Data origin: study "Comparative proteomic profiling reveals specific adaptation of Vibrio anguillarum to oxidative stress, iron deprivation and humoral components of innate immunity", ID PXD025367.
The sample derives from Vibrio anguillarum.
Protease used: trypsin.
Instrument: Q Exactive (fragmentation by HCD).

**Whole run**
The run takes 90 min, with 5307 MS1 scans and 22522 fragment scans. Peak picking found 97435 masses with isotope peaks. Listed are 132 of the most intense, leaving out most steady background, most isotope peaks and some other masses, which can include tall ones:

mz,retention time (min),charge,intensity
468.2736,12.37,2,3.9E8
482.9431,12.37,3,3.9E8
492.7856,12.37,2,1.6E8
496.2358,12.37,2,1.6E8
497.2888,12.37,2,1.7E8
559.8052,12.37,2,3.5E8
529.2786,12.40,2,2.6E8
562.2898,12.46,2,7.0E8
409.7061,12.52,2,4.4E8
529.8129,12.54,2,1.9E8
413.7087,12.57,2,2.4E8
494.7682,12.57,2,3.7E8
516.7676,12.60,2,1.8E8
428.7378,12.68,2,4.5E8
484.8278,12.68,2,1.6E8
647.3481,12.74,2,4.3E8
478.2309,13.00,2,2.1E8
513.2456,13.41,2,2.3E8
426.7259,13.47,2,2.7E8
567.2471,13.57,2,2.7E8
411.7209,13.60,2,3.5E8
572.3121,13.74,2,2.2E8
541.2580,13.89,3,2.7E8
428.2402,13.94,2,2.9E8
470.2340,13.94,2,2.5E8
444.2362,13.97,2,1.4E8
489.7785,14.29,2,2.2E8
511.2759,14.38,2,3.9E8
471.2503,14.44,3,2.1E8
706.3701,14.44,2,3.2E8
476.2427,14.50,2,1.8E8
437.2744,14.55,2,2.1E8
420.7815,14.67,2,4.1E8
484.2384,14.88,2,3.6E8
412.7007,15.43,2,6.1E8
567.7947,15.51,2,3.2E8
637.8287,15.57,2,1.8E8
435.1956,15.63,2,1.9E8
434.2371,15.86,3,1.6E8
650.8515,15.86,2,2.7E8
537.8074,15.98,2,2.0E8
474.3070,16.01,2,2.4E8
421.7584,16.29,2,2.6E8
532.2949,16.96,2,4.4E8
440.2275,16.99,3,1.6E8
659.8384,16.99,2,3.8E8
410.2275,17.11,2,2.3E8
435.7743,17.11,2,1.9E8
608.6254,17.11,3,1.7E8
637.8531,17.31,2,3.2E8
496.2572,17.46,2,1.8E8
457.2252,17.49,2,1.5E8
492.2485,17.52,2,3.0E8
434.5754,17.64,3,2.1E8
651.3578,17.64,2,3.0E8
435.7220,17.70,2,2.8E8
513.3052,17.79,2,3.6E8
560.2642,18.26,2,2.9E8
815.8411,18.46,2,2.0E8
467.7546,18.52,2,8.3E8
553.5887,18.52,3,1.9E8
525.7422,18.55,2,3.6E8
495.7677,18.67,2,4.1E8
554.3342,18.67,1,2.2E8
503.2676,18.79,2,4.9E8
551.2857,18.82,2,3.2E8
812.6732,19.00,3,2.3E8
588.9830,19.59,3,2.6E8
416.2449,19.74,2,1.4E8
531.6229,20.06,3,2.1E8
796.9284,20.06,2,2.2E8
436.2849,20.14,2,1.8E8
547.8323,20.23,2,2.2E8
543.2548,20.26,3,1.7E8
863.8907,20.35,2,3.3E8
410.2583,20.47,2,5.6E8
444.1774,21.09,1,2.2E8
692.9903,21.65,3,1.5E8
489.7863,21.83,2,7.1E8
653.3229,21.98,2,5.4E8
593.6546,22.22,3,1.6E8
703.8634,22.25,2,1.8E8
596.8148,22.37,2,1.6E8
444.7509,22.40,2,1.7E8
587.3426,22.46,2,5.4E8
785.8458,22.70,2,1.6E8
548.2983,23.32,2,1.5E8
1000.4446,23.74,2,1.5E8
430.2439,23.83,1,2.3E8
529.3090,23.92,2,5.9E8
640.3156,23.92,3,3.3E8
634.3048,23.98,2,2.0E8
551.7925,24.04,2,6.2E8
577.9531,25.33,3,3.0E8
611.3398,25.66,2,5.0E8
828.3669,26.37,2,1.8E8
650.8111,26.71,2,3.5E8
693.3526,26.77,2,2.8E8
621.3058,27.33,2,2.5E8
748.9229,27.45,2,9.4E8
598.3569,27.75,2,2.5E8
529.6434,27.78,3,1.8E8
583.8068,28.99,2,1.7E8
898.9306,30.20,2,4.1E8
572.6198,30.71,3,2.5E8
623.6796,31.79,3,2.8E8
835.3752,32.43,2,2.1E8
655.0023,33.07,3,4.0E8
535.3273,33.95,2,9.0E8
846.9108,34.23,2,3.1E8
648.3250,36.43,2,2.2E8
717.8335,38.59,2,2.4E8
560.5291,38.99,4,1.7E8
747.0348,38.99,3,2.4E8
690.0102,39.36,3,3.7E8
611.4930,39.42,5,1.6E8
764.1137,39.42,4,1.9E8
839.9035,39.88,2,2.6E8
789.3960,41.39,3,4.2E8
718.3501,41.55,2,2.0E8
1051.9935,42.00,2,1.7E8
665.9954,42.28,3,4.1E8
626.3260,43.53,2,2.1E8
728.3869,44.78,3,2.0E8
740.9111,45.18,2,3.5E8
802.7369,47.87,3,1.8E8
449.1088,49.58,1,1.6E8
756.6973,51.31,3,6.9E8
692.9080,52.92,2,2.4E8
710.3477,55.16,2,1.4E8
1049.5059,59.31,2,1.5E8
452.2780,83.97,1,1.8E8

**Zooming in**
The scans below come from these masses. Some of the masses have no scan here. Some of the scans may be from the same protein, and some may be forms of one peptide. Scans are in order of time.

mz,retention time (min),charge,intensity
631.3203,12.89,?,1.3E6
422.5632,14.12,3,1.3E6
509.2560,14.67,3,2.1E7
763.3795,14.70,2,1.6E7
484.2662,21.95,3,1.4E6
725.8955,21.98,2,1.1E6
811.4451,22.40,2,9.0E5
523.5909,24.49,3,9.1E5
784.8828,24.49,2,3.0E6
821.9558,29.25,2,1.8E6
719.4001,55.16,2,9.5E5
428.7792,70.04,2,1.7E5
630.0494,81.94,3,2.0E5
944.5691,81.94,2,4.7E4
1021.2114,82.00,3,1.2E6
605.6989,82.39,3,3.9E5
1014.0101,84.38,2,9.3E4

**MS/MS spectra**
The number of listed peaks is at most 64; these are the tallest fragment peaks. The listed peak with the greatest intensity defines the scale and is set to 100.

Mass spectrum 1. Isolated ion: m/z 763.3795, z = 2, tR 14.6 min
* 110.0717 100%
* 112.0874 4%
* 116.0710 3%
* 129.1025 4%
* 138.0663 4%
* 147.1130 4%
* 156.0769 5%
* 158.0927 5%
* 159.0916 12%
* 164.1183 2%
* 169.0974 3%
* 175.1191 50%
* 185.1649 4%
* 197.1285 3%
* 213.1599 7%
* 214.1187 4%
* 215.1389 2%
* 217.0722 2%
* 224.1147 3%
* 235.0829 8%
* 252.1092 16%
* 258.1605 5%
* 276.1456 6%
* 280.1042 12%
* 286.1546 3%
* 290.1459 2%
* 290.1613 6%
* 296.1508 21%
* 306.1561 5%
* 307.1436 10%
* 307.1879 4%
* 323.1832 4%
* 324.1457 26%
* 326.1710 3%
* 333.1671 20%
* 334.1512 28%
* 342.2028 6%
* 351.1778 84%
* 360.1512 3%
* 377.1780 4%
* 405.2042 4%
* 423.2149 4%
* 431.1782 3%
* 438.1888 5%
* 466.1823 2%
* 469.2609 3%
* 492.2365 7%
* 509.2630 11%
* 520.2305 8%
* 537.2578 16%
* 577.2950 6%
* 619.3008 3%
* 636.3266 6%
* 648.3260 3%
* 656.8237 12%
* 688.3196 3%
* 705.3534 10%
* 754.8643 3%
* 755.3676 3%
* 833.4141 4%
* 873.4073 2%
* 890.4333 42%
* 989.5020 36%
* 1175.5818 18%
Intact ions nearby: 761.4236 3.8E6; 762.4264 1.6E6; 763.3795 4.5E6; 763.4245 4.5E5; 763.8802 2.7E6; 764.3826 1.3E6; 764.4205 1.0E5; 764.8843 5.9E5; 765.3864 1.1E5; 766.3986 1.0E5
Candidates:
* VNHWVGQGASLSDR	99%
Fragment matches:
* 110.0717 100% [H immonium]
* 112.0874 4% [R-NH3 immonium]
* 116.0710 3% [unknown]
* 129.1025 4% [unknown]
* 138.0663 4% [unknown]
* 147.1130 4% [unknown]
* 156.0769 5% [unknown]
* 158.0927 5% [y1-NH3]
* 159.0916 12% [W immonium]
* 164.1183 2% [unknown]
* 169.0974 3% [unknown]
* 175.1191 50% [y1]
* 185.1649 4% [unknown]
* 197.1285 3% [unknown]
* 213.1599 7% [unknown]
* 214.1187 4% [b2]
* 215.1389 2% [unknown]
* 217.0722 2% [unknown]
* 224.1147 3% [internal NH-CO]
* 235.0829 8% [unknown]
* 252.1092 16% [internal NH]
* 258.1605 5% [internal WV-CO]
* 276.1456 6% [unknown]
* 280.1042 12% [unknown]
* 286.1546 3% [internal WV]
* 290.1459 2% [y2]
* 290.1613 6% [unknown]
* 296.1508 21% [internal HW-CO]
* 306.1561 5% [unknown]
* 307.1436 10% [unknown]
* 307.1879 4% [unknown]
* 323.1832 4% [a3]
* 324.1457 26% [internal HW]
* 326.1710 3% [unknown]
* 333.1671 20% [b3-H2O]
* 334.1512 28% [b3-NH3]
* 342.2028 6% [unknown]
* 351.1778 84% [b3]
* 360.1512 3% [y3-NH3]
* 377.1780 4% [y3]
* 405.2042 4% [unknown]
* 423.2149 4% [internal HWV]
* 431.1782 3% [unknown]
* 438.1888 5% [internal NHW]
* 466.1823 2% [unknown]
* 469.2609 3% [unknown]
* 492.2365 7% [unknown]
* 509.2630 11% [a4]
* 520.2305 8% [b4-NH3]
* 537.2578 16% [b4]
* 577.2950 6% [y5]
* 619.3008 3% [b5-NH3]
* 636.3266 6% [b5]
* 648.3260 3% [y6]
* 656.8237 12% [y12²⁺]
* 688.3196 3% [unknown]
* 705.3534 10% [y7]
* 754.8643 3% [precursor-NH3²⁺]
* 755.3676 3% [precursor-NH3²⁺ iso1]
* 833.4141 4% [y8]
* 873.4073 2% [y9-NH3]
* 890.4333 42% [y9]
* 989.5020 36% [y10]
* 1175.5818 18% [y11]

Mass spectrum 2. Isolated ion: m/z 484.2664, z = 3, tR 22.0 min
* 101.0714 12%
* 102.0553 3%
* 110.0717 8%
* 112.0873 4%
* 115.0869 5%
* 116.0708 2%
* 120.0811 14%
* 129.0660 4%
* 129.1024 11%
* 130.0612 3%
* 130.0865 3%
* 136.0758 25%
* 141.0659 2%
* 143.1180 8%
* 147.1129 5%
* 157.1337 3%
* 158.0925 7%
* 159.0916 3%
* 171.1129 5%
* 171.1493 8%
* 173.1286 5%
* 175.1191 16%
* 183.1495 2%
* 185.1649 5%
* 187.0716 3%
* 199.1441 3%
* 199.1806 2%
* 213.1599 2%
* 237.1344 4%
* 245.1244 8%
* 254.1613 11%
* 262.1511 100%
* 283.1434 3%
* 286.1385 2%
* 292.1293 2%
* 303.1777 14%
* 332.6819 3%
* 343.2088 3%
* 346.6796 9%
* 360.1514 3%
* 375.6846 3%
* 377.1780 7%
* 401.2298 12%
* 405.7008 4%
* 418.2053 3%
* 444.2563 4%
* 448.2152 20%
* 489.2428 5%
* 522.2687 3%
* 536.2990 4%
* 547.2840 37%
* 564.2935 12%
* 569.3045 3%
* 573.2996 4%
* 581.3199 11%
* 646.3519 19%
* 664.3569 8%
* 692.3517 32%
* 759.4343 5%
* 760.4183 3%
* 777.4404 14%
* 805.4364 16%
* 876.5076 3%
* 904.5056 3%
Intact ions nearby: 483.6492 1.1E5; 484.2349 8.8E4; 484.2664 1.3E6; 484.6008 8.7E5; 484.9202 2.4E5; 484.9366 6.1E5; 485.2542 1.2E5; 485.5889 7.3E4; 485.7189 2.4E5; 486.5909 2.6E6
Candidates:
* RPFYQIVVADSR	99%
Fragment matches:
* 101.0714 12% [Q immonium]
* 102.0553 3% [unknown]
* 110.0717 8% [unknown]
* 112.0873 4% [R-NH3 immonium]
* 115.0869 5% [unknown]
* 116.0708 2% [unknown]
* 120.0811 14% [F immonium]
* 129.0660 4% [unknown]
* 129.1024 11% [unknown]
* 130.0612 3% [unknown]
* 130.0865 3% [unknown]
* 136.0758 25% [Y immonium]
* 141.0659 2% [unknown]
* 143.1180 8% [internal VA-CO]
* 147.1129 5% [unknown]
* 157.1337 3% [unknown]
* 158.0925 7% [y1-NH3]
* 159.0916 3% [unknown]
* 171.1129 5% [internal VA]
* 171.1493 8% [internal VV-CO]
* 173.1286 5% [unknown]
* 175.1191 16% [y1]
* 183.1495 2% [unknown]
* 185.1649 5% [internal IV-CO]
* 187.0716 3% [internal AD]
* 199.1441 3% [internal VV]
* 199.1806 2% [unknown]
* 213.1599 2% [internal IV]
* 237.1344 4% [b2-NH3]
* 245.1244 8% [y2-NH3]
* 254.1613 11% [b2]
* 262.1511 100% [y2]
* 283.1434 3% [unknown]
* 286.1385 2% [internal VAD]
* 292.1293 2% [internal YQ]
* 303.1777 14% [unknown]
* 332.6819 3% [unknown]
* 343.2088 3% [unknown]
* 346.6796 9% [b5²⁺]
* 360.1514 3% [y3-NH3]
* 375.6846 3% [unknown]
* 377.1780 7% [y3]
* 401.2298 12% [b3]
* 405.7008 4% [unknown]
* 418.2053 3% [unknown]
* 444.2563 4% [unknown]
* 448.2152 20% [y4]
* 489.2428 5% [unknown]
* 522.2687 3% [unknown]
* 536.2990 4% [a4]
* 547.2840 37% [y5]
* 564.2935 12% [b4]
* 569.3045 3% [unknown]
* 573.2996 4% [unknown]
* 581.3199 11% [unknown]
* 646.3519 19% [y6]
* 664.3569 8% [a5]
* 692.3517 32% [b5]
* 759.4343 5% [y7]
* 760.4183 3% [unknown]
* 777.4404 14% [a6]
* 805.4364 16% [b6]
* 876.5076 3% [a7]
* 904.5056 3% [b7]

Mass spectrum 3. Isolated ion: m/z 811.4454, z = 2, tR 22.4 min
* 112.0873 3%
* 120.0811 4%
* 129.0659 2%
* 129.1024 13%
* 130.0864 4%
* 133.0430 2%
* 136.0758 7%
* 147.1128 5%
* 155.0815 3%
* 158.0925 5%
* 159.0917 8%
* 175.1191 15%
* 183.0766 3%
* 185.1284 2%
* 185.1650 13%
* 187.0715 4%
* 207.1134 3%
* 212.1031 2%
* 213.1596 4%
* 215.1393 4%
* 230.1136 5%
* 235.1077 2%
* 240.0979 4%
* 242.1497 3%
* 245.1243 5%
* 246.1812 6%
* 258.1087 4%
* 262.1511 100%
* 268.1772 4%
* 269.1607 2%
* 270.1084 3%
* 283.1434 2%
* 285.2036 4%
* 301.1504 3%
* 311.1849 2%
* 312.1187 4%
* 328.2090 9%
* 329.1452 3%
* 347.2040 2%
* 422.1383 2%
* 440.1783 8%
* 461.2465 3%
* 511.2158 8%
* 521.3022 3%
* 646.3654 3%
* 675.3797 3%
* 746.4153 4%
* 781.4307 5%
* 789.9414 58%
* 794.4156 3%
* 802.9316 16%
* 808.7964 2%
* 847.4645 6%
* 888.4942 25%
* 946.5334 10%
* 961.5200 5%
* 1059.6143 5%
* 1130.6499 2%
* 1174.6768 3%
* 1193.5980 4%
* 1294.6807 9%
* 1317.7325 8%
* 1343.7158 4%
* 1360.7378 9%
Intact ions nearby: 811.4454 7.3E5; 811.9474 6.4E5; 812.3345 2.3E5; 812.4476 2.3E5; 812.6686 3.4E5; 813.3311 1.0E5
Candidates: none found

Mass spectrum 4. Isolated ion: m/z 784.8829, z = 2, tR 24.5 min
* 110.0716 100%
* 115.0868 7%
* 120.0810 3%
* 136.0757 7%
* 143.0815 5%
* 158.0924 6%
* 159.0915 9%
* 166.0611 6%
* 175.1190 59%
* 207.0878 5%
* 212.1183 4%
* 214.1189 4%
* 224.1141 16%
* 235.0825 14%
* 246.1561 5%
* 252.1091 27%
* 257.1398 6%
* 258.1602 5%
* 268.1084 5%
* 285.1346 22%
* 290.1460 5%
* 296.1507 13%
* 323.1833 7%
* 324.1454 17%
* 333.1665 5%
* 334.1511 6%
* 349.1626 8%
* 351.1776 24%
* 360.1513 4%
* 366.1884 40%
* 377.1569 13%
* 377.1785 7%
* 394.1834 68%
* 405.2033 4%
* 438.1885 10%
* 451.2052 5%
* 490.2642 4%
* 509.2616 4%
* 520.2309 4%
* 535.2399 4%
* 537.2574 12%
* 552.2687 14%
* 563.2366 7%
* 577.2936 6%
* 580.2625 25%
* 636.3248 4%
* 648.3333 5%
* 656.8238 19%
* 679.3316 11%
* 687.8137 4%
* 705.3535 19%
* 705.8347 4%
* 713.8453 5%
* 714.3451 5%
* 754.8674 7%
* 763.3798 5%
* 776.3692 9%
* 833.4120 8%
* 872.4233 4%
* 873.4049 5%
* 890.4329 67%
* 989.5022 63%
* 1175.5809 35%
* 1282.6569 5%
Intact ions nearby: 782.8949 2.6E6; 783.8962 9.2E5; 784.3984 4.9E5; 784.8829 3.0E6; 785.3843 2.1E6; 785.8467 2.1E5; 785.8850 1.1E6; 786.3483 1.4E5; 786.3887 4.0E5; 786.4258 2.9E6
Relative to scan 1, the neutral mass is about 43.01 Da heavier. Recurring here: that scan's y5, y6, y7, y8, y9, y10, y11 and y12²⁺. Moved by the same mass: scan 1's b3 to 394.1834, b4 to 580.2625, b5 to 679.3316.
Candidates:
* [Carbamyl]-VNHWVGQGASLSDR	90%
Fragment matches:
* 110.0716 100% [H immonium]
* 115.0868 7% [a1]
* 120.0810 3% [unknown]
* 136.0757 7% [unknown]
* 143.0815 5% [b1]
* 158.0924 6% [y1-NH3]
* 159.0915 9% [W immonium]
* 166.0611 6% [unknown]
* 175.1190 59% [y1]
* 207.0878 5% [unknown]
* 212.1183 4% [unknown]
* 214.1189 4% [unknown]
* 224.1141 16% [internal NH-CO]
* 235.0825 14% [unknown]
* 246.1561 5% [unknown]
* 252.1091 27% [internal NH]
* 257.1398 6% [unknown]
* 258.1602 5% [unknown]
* 268.1084 5% [unknown]
* 285.1346 22% [unknown]
* 290.1460 5% [y2]
* 296.1507 13% [internal HW-CO]
* 323.1833 7% [unknown]
* 324.1454 17% [internal HW]
* 333.1665 5% [unknown]
* 334.1511 6% [unknown]
* 349.1626 8% [unknown]
* 351.1776 24% [unknown]
* 360.1513 4% [y3-NH3]
* 366.1884 40% [a3]
* 377.1569 13% [b3-NH3]
* 377.1785 7% [y3]
* 394.1834 68% [b3]
* 405.2033 4% [unknown]
* 438.1885 10% [internal NHW]
* 451.2052 5% [unknown]
* 490.2642 4% [y4]
* 509.2616 4% [unknown]
* 520.2309 4% [unknown]
* 535.2399 4% [unknown]
* 537.2574 12% [internal NHWV]
* 552.2687 14% [a4]
* 563.2366 7% [b4-NH3]
* 577.2936 6% [y5]
* 580.2625 25% [b4]
* 636.3248 4% [unknown]
* 648.3333 5% [y6]
* 656.8238 19% [y12²⁺]
* 679.3316 11% [b5]
* 687.8137 4% [unknown]
* 705.3535 19% [y7]
* 705.8347 4% [unknown]
* 713.8453 5% [y13²⁺]
* 714.3451 5% [y13²⁺ iso1]
* 754.8674 7% [unknown]
* 763.3798 5% [unknown]
* 776.3692 9% [precursor-NH3²⁺]
* 833.4120 8% [y8]
* 872.4233 4% [y9-H2O]
* 873.4049 5% [y9-NH3]
* 890.4329 67% [y9]
* 989.5022 63% [y10]
* 1175.5809 35% [y11]
* 1282.6569 5% [unknown]

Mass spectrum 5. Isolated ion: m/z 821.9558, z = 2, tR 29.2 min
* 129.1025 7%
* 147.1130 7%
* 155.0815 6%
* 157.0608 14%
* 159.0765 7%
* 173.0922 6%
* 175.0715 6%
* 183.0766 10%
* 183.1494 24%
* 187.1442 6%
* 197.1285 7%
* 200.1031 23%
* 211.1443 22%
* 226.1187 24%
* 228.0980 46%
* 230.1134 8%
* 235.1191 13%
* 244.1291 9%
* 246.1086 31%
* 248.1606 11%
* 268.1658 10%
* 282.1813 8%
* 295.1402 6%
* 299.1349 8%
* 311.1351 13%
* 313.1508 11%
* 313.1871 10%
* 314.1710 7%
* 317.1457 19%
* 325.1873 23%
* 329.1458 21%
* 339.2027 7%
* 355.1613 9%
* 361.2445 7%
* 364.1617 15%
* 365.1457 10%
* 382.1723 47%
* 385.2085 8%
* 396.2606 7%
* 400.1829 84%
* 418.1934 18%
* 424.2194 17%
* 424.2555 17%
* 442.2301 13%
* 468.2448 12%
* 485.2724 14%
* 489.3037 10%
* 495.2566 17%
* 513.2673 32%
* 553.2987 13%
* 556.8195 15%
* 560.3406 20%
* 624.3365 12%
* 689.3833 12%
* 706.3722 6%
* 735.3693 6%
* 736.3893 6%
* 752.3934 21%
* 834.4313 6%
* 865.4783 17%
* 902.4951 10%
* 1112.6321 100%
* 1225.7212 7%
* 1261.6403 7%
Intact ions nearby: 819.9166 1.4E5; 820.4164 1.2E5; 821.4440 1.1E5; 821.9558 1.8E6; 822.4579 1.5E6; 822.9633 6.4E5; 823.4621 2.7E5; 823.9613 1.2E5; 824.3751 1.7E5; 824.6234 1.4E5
Candidates:
* SSAATIPLNVEAQITK	99%
Fragment matches:
* 129.1025 7% [y1-H2O]
* 147.1130 7% [y1]
* 155.0815 6% [internal AT-H2O]
* 157.0608 14% [b2-H2O]
* 159.0765 7% [internal SA]
* 173.0922 6% [internal AT]
* 175.0715 6% [b2]
* 183.0766 10% [unknown]
* 183.1494 24% [internal IP-CO]
* 187.1442 6% [unknown]
* 197.1285 7% [unknown]
* 200.1031 23% [internal AQ]
* 211.1443 22% [internal IP]
* 226.1187 24% [internal AAT-H2O]
* 228.0980 46% [b3-H2O]
* 230.1134 8% [internal SAA]
* 235.1191 13% [unknown]
* 244.1291 9% [internal AAT]
* 246.1086 31% [b3]
* 248.1606 11% [y2]
* 268.1658 10% [unknown]
* 282.1813 8% [unknown]
* 295.1402 6% [unknown]
* 299.1349 8% [b4-H2O]
* 311.1351 13% [internal EAQ-H2O]
* 313.1508 11% [unknown]
* 313.1871 10% [internal AQI]
* 314.1710 7% [unknown]
* 317.1457 19% [b4]
* 325.1873 23% [internal PLN]
* 329.1458 21% [internal EAQ]
* 339.2027 7% [unknown]
* 355.1613 9% [unknown]
* 361.2445 7% [y3]
* 364.1617 15% [unknown]
* 365.1457 10% [unknown]
* 382.1723 47% [unknown]
* 385.2085 8% [unknown]
* 396.2606 7% [unknown]
* 400.1829 84% [b5-H2O]
* 418.1934 18% [b5]
* 424.2194 17% [unknown]
* 424.2555 17% [internal PLNV]
* 442.2301 13% [internal EAQI]
* 468.2448 12% [unknown]
* 485.2724 14% [unknown]
* 489.3037 10% [y4]
* 495.2566 17% [unknown]
* 513.2673 32% [b6-H2O]
* 553.2987 13% [internal PLNVE]
* 556.8195 15% [y10²⁺]
* 560.3406 20% [y5]
* 624.3365 12% [internal PLNVEA]
* 689.3833 12% [y6]
* 706.3722 6% [unknown]
* 735.3693 6% [unknown]
* 736.3893 6% [unknown]
* 752.3934 21% [unknown]
* 834.4313 6% [unknown]
* 865.4783 17% [unknown]
* 902.4951 10% [y8]
* 1112.6321 100% [y10]
* 1225.7212 7% [y11]
* 1261.6403 7% [unknown]
Further peaks fit a co-eluting peptide: VAPLAENLQSELTTR (2+, m/z 821.45): 268.1658: b3; 706.3722: y6; 834.4313: y7; 1261.6403: y11

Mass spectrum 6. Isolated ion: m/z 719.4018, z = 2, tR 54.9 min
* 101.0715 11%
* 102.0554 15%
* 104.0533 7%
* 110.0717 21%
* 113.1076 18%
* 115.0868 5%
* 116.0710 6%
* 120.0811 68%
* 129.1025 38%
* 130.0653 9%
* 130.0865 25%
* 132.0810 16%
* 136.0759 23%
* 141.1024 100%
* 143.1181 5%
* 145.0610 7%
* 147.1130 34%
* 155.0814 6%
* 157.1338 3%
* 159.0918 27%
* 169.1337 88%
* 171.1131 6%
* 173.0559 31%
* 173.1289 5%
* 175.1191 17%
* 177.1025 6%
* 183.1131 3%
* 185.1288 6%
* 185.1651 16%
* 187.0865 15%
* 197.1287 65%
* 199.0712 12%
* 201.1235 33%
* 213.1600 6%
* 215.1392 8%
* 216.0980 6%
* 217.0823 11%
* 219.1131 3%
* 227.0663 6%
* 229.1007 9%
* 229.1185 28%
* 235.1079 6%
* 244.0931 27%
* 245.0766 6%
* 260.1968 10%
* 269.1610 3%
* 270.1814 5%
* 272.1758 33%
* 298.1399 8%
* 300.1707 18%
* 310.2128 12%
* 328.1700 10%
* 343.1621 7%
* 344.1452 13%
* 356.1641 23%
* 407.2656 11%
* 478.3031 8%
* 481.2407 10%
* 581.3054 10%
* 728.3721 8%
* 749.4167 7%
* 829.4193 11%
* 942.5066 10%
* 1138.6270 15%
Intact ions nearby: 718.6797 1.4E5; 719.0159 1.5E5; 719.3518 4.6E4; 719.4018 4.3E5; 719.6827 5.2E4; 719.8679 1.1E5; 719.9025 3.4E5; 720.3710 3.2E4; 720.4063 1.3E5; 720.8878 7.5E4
Candidates:
* IWPVLTFAFTSR	99%
Fragment matches:
* 101.0715 11% [unknown]
* 102.0554 15% [unknown]
* 104.0533 7% [unknown]
* 110.0717 21% [unknown]
* 113.1076 18% [unknown]
* 115.0868 5% [unknown]
* 116.0710 6% [unknown]
* 120.0811 68% [F immonium]
* 129.1025 38% [unknown]
* 130.0653 9% [unknown]
* 130.0865 25% [unknown]
* 132.0810 16% [unknown]
* 136.0759 23% [unknown]
* 141.1024 100% [unknown]
* 143.1181 5% [unknown]
* 145.0610 7% [unknown]
* 147.1130 34% [unknown]
* 155.0814 6% [unknown]
* 157.1338 3% [unknown]
* 159.0918 27% [W immonium]
* 169.1337 88% [unknown]
* 171.1131 6% [unknown]
* 173.0559 31% [unknown]
* 173.1289 5% [unknown]
* 175.1191 17% [y1]
* 177.1025 6% [unknown]
* 183.1131 3% [unknown]
* 185.1288 6% [unknown]
* 185.1651 16% [unknown]
* 187.0865 15% [unknown]
* 197.1287 65% [unknown]
* 199.0712 12% [unknown]
* 201.1235 33% [unknown]
* 213.1600 6% [unknown]
* 215.1392 8% [unknown]
* 216.0980 6% [unknown]
* 217.0823 11% [unknown]
* 219.1131 3% [unknown]
* 227.0663 6% [unknown]
* 229.1007 9% [unknown]
* 229.1185 28% [unknown]
* 235.1079 6% [unknown]
* 244.0931 27% [unknown]
* 245.0766 6% [unknown]
* 260.1968 10% [unknown]
* 269.1610 3% [unknown]
* 270.1814 5% [unknown]
* 272.1758 33% [a2]
* 298.1399 8% [unknown]
* 300.1707 18% [b2]
* 310.2128 12% [unknown]
* 328.1700 10% [unknown]
* 343.1621 7% [unknown]
* 344.1452 13% [unknown]
* 356.1641 23% [unknown]
* 407.2656 11% [unknown]
* 478.3031 8% [unknown]
* 481.2407 10% [unknown]
* 581.3054 10% [y5]
* 728.3721 8% [y6]
* 749.4167 7% [unknown]
* 829.4193 11% [y7]
* 942.5066 10% [y8]
* 1138.6270 15% [y10]

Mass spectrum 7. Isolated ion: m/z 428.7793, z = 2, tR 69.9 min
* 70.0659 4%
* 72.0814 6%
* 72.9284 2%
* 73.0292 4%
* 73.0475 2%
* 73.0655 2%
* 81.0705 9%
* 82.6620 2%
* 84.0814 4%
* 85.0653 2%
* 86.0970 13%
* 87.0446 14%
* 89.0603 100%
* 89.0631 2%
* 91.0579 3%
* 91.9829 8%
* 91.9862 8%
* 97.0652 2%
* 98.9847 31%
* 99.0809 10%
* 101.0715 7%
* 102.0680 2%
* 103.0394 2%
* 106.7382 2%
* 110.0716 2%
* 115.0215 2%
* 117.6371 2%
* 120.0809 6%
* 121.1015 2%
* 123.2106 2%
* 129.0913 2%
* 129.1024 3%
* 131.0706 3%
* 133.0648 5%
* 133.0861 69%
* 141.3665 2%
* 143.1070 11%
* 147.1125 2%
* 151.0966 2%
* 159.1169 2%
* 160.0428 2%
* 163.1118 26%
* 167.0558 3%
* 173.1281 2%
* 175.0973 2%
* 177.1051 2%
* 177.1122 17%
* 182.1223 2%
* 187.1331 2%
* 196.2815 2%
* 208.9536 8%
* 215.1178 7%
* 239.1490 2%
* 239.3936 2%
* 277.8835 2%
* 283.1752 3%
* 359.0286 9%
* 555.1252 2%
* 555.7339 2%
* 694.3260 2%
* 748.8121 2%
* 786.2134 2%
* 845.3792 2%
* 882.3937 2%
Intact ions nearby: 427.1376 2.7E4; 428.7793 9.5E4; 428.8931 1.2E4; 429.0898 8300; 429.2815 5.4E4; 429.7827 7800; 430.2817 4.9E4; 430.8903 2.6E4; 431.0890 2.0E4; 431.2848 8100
Candidates: unassigned

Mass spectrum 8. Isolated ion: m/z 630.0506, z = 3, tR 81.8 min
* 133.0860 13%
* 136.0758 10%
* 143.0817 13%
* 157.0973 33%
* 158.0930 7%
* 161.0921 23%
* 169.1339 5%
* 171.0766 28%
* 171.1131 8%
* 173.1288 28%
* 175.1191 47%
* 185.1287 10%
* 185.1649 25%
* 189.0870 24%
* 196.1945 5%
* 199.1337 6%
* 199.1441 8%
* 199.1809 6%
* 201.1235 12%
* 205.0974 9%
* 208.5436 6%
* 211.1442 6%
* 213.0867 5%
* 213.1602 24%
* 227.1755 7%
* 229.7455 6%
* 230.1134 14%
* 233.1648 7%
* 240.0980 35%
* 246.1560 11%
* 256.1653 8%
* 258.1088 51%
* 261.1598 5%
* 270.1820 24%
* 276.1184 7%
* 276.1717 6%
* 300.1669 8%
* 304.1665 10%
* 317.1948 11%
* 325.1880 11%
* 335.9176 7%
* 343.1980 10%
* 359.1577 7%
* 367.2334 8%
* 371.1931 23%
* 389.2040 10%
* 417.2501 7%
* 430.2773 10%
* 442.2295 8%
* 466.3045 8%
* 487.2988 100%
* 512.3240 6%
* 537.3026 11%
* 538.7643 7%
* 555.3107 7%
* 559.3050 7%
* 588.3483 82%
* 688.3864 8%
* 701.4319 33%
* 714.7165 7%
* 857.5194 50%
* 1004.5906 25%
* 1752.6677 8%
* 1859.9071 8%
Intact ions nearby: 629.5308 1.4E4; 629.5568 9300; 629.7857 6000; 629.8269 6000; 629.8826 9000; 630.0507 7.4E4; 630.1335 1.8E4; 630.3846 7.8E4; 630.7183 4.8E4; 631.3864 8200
Candidates:
* STSIIAVVIFGVLTGIAAR	99%
Fragment matches:
* 133.0860 13% [unknown]
* 136.0758 10% [unknown]
* 143.0817 13% [internal AA]
* 157.0973 33% [internal GV]
* 158.0930 7% [y1-NH3]
* 161.0921 23% [a2]
* 169.1339 5% [unknown]
* 171.0766 28% [b2-H2O]
* 171.1131 8% [internal AV]
* 173.1288 28% [internal SI-CO]
* 175.1191 47% [y1]
* 185.1287 10% [internal IA]
* 185.1649 25% [internal VI-CO]
* 189.0870 24% [b2]
* 196.1945 5% [unknown]
* 199.1337 6% [unknown]
* 199.1441 8% [internal VV]
* 199.1809 6% [internal II-CO]
* 201.1235 12% [internal SI]
* 205.0974 9% [internal FG]
* 208.5436 6% [unknown]
* 211.1442 6% [unknown]
* 213.0867 5% [unknown]
* 213.1602 24% [internal VI]
* 227.1755 7% [internal II]
* 229.7455 6% [unknown]
* 230.1134 14% [unknown]
* 233.1648 7% [internal IF-CO]
* 240.0980 35% [unknown]
* 246.1560 11% [y2]
* 256.1653 8% [internal IAA]
* 258.1088 51% [b3-H2O]
* 261.1598 5% [internal IF]
* 270.1820 24% [internal AVV]
* 276.1184 7% [b3]
* 276.1717 6% [unknown]
* 300.1669 8% [y3-NH3]
* 304.1665 10% [internal FGV]
* 317.1948 11% [y3]
* 325.1880 11% [unknown]
* 335.9176 7% [unknown]
* 343.1980 10% [internal TGIA]
* 359.1577 7% [unknown]
* 367.2334 8% [unknown]
* 371.1931 23% [b4-H2O]
* 389.2040 10% [b4]
* 417.2501 7% [internal VIFG]
* 430.2773 10% [y4]
* 442.2295 8% [unknown]
* 466.3045 8% [unknown]
* 487.2988 100% [y5]
* 512.3240 6% [unknown]
* 537.3026 11% [unknown]
* 538.7643 7% [unknown]
* 555.3107 7% [b6-H2O]
* 559.3050 7% [unknown]
* 588.3483 82% [y6]
* 688.3864 8% [unknown]
* 701.4319 33% [y7]
* 714.7165 7% [unknown]
* 857.5194 50% [y9]
* 1004.5906 25% [y10]
* 1752.6677 8% [unknown]
* 1859.9071 8% [unknown]

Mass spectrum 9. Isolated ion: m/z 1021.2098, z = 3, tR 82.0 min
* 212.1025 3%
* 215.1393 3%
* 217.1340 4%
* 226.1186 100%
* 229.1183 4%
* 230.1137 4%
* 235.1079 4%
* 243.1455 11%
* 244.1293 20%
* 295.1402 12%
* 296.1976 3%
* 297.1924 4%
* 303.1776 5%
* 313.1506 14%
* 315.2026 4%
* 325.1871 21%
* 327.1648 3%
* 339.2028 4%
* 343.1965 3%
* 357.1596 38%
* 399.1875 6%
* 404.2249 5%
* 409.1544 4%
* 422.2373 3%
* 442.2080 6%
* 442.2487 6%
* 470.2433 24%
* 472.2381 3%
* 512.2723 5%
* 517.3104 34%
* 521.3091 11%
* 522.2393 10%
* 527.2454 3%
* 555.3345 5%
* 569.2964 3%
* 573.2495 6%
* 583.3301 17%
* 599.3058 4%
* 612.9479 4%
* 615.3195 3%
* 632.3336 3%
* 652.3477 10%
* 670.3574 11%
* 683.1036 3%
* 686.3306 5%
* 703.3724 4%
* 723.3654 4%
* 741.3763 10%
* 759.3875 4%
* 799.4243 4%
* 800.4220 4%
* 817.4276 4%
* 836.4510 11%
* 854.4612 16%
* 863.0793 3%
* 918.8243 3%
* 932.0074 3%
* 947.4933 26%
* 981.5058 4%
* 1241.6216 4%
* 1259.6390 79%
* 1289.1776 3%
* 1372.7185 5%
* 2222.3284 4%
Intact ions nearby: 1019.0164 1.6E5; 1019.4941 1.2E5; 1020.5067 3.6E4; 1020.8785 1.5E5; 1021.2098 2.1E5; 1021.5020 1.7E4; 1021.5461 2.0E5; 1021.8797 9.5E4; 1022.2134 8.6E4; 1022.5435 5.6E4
Candidates:
* AATVSDLTIPQMLLSFIPTNPFADLTGAR selected as M+1	85%
Fragment matches:
* 212.1025 3% [internal NP]
* 215.1393 3% [internal LT]
* 217.1340 4% [unknown]
* 226.1186 100% [b3-H2O]
* 229.1183 4% [internal DL]
* 230.1137 4% [internal TGA]
* 235.1079 4% [internal SF]
* 243.1455 11% [unknown]
* 244.1293 20% [b3]
* 295.1402 12% [internal PTN-H2O]
* 296.1976 3% [unknown]
* 297.1924 4% [unknown]
* 303.1776 5% [y3]
* 313.1506 14% [internal PTN]
* 315.2026 4% [a4]
* 325.1871 21% [b4-H2O]
* 327.1648 3% [unknown]
* 339.2028 4% [internal IPQ]
* 343.1965 3% [b4]
* 357.1596 38% [internal PQM]
* 399.1875 6% [unknown]
* 404.2249 5% [y4]
* 409.1544 4% [unknown]
* 422.2373 3% [unknown]
* 442.2080 6% [unknown]
* 442.2487 6% [unknown]
* 470.2433 24% [internal IPQM]
* 472.2381 3% [unknown]
* 512.2723 5% [unknown]
* 517.3104 34% [y5]
* 521.3091 11% [unknown]
* 522.2393 10% [unknown]
* 527.2454 3% [b6-H2O]
* 555.3345 5% [unknown]
* 569.2964 3% [unknown]
* 573.2495 6% [unknown]
* 583.3301 17% [internal PQMLL]
* 599.3058 4% [unknown]
* 612.9479 4% [unknown]
* 615.3195 3% [unknown]
* 632.3336 3% [y6]
* 652.3477 10% [unknown]
* 670.3574 11% [internal PQMLLS]
* 683.1036 3% [unknown]
* 686.3306 5% [unknown]
* 703.3724 4% [y7]
* 723.3654 4% [unknown]
* 741.3763 10% [b8-H2O]
* 759.3875 4% [b8]
* 799.4243 4% [unknown]
* 800.4220 4% [unknown]
* 817.4276 4% [unknown]
* 836.4510 11% [unknown]
* 854.4612 16% [b9-H2O]
* 863.0793 3% [unknown]
* 918.8243 3% [unknown]
* 932.0074 3% [unknown]
* 947.4933 26% [y9]
* 981.5058 4% [unknown]
* 1241.6216 4% [y12-H2O]
* 1259.6390 79% [y12]
* 1289.1776 3% [unknown]
* 1372.7185 5% [y13]
* 2222.3284 4% [unknown]

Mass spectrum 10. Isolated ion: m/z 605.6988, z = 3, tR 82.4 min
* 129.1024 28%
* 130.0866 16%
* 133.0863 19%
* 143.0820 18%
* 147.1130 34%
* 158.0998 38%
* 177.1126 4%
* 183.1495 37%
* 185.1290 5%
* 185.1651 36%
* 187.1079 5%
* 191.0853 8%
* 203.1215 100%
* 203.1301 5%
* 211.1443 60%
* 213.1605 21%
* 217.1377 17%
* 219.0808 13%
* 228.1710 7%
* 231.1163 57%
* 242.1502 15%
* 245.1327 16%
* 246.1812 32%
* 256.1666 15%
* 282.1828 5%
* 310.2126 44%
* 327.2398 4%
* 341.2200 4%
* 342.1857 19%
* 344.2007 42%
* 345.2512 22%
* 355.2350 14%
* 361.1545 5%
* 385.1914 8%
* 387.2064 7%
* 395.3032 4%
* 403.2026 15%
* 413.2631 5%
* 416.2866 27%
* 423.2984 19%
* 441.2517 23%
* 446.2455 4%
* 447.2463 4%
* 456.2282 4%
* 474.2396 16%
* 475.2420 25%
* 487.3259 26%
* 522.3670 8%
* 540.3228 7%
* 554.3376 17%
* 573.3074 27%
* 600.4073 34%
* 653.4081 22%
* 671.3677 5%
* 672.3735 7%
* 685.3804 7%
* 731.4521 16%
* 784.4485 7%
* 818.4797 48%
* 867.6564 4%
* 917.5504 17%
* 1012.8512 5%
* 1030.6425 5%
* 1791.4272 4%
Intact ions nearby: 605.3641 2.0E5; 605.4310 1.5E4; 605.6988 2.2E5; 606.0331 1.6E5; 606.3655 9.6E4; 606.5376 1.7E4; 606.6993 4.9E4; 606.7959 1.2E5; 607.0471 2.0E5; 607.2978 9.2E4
Candidates:
* MVIMPLVLVSMIAAVVK selected as M+1	99%
Fragment matches:
* 129.1024 28% [y1-H2O]
* 130.0866 16% [y1-NH3]
* 133.0863 19% [unknown]
* 143.0820 18% [internal AA]
* 147.1130 34% [y1]
* 158.0998 38% [unknown]
* 177.1126 4% [unknown]
* 183.1495 37% [internal PL-CO]
* 185.1290 5% [internal IA]
* 185.1651 36% [internal VI-CO]
* 187.1079 5% [internal VS]
* 191.0853 8% [internal SM-CO]
* 203.1215 100% [a2]
* 203.1301 5% [unknown]
* 211.1443 60% [internal PL]
* 213.1605 21% [internal VI]
* 217.1377 17% [internal IM-CO]
* 219.0808 13% [internal SM]
* 228.1710 7% [y2-H2O]
* 231.1163 57% [b2]
* 242.1502 15% [internal AAV]
* 245.1327 16% [internal IM]
* 246.1812 32% [y2]
* 256.1666 15% [internal IAA]
* 282.1828 5% [unknown]
* 310.2126 44% [internal PLV]
* 327.2398 4% [y3-H2O]
* 341.2200 4% [internal AAVV]
* 342.1857 19% [internal IMP]
* 344.2007 42% [b3]
* 345.2512 22% [y3]
* 355.2350 14% [internal IAAV]
* 361.1545 5% [unknown]
* 385.1914 8% [unknown]
* 387.2064 7% [internal MIAA]
* 395.3032 4% [unknown]
* 403.2026 15% [internal SMIA]
* 413.2631 5% [unknown]
* 416.2866 27% [y4]
* 423.2984 19% [internal PLVL]
* 441.2517 23% [internal VIMP]
* 446.2455 4% [unknown]
* 447.2463 4% [a4]
* 456.2282 4% [unknown]
* 474.2396 16% [unknown]
* 475.2420 25% [b4]
* 487.3259 26% [y5]
* 522.3670 8% [internal PLVLV]
* 540.3228 7% [unknown]
* 554.3376 17% [unknown]
* 573.3074 27% [unknown]
* 600.4073 34% [y6]
* 653.4081 22% [unknown]
* 671.3677 5% [unknown]
* 672.3735 7% [unknown]
* 685.3804 7% [b6]
* 731.4521 16% [y7]
* 784.4485 7% [b7]
* 818.4797 48% [y8]
* 867.6564 4% [unknown]
* 917.5504 17% [y9]
* 1012.8512 5% [unknown]
* 1030.6425 5% [y10]
* 1791.4272 4% [unknown]

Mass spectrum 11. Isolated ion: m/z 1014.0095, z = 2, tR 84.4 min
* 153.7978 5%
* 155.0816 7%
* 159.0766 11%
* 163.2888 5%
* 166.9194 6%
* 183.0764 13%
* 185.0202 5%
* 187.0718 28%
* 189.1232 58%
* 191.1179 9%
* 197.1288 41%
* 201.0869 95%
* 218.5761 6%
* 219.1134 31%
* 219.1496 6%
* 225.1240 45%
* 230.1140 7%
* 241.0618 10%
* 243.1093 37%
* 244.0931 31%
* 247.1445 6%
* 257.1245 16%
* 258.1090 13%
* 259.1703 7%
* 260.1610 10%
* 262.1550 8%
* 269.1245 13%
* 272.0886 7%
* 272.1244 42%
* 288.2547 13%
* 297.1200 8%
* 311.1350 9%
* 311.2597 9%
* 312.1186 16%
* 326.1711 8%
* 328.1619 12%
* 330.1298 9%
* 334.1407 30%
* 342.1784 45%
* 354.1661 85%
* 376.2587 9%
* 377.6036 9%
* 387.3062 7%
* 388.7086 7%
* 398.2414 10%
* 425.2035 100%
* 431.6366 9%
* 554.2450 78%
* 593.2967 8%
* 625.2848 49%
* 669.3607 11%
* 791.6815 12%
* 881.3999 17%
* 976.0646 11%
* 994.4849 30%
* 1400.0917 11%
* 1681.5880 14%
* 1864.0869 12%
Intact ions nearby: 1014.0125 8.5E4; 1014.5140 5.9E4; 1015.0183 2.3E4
Candidates:
* [Gln->pyro-Glu]-QIEAEAQQIVNQVFADAGL	99%
Fragment matches:
* 153.7978 5% [unknown]
* 155.0816 7% [unknown]
* 159.0766 11% [internal AD-CO]
* 163.2888 5% [unknown]
* 166.9194 6% [unknown]
* 183.0764 13% [internal EA-H2O]
* 185.0202 5% [unknown]
* 187.0718 28% [internal AD]
* 189.1232 58% [y2]
* 191.1179 9% [internal FA-CO]
* 197.1288 41% [a2]
* 201.0869 95% [internal EA]
* 218.5761 6% [unknown]
* 219.1134 31% [internal FA]
* 219.1496 6% [internal VF-CO]
* 225.1240 45% [b2]
* 230.1140 7% [unknown]
* 241.0618 10% [unknown]
* 243.1093 37% [internal NQ]
* 244.0931 31% [internal DAG]
* 247.1445 6% [internal VF]
* 257.1245 16% [internal QQ]
* 258.1090 13% [internal ADA]
* 259.1703 7% [unknown]
* 260.1610 10% [y3]
* 262.1550 8% [unknown]
* 269.1245 13% [unknown]
* 272.0886 7% [unknown]
* 272.1244 42% [internal AEA]
* 288.2547 13% [unknown]
* 297.1200 8% [unknown]
* 311.1350 9% [unknown]
* 311.2597 9% [unknown]
* 312.1186 16% [internal EAE-H2O]
* 326.1711 8% [a3]
* 328.1619 12% [internal AQQ]
* 330.1298 9% [internal EAE]
* 334.1407 30% [internal FAD]
* 342.1784 45% [internal VNQ]
* 354.1661 85% [b3]
* 376.2587 9% [unknown]
* 377.6036 9% [unknown]
* 387.3062 7% [unknown]
* 388.7086 7% [unknown]
* 398.2414 10% [unknown]
* 425.2035 100% [b4]
* 431.6366 9% [unknown]
* 554.2450 78% [b5]
* 593.2967 8% [y6]
* 625.2848 49% [b6]
* 669.3607 11% [unknown]
* 791.6815 12% [unknown]
* 881.3999 17% [b8]
* 976.0646 11% [unknown]
* 994.4849 30% [b9]
* 1400.0917 11% [unknown]
* 1681.5880 14% [unknown]
* 1864.0869 12% [unknown]

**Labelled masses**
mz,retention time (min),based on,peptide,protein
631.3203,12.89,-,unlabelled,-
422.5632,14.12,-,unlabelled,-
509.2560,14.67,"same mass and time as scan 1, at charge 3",VNHWVGQGASLSDR,rpsP
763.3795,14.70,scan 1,VNHWVGQGASLSDR,rpsP
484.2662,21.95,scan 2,RPFYQIVVADSR,rpsP
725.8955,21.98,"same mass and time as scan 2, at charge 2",RPFYQIVVADSR,rpsP
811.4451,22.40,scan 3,unlabelled,-
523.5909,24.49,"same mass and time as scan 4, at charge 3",[Carbamyl]-VNHWVGQGASLSDR,rpsP
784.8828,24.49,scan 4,[Carbamyl]-VNHWVGQGASLSDR,rpsP
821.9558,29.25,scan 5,SSAATIPLNVEAQITK,L-cystine transporter (A0ABD4QX72)
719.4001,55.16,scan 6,IWPVLTFAFTSR,L-cystine transporter (A0ABD4QX72)
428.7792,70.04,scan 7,unlabelled,-
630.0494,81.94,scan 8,STSIIAVVIFGVLTGIAAR,L-cystine transporter (A0ABD4QX72)
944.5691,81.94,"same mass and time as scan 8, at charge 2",STSIIAVVIFGVLTGIAAR,L-cystine transporter (A0ABD4QX72)
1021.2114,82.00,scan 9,AATVSDLTIPQMLLSFIPTNPFADLTGAR selected as M+1,L-cystine transporter (A0ABD4QX72)
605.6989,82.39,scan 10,MVIMPLVLVSMIAAVVK selected as M+1,L-cystine transporter (A0ABD4QX72)
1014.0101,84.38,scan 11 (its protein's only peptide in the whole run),[Gln->pyro-Glu]-QIEAEAQQIVNQVFADAGL,pgm (rests on one peptide)

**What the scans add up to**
- Scans 1, 2 and 4: 2 peptides of Small ribosomal subunit protein bS16 (rpsP, A0A191W1J5). These scans cover residues 14-25 and 57-70 of its 82 residues.
- Scans 5, 6, 8, 9 and 10: 5 peptides of L-cystine transporter (PL14_14375, A0ABD4QX72). These scans cover residues 78-94, 154-201 and 295-322 of its 455 residues.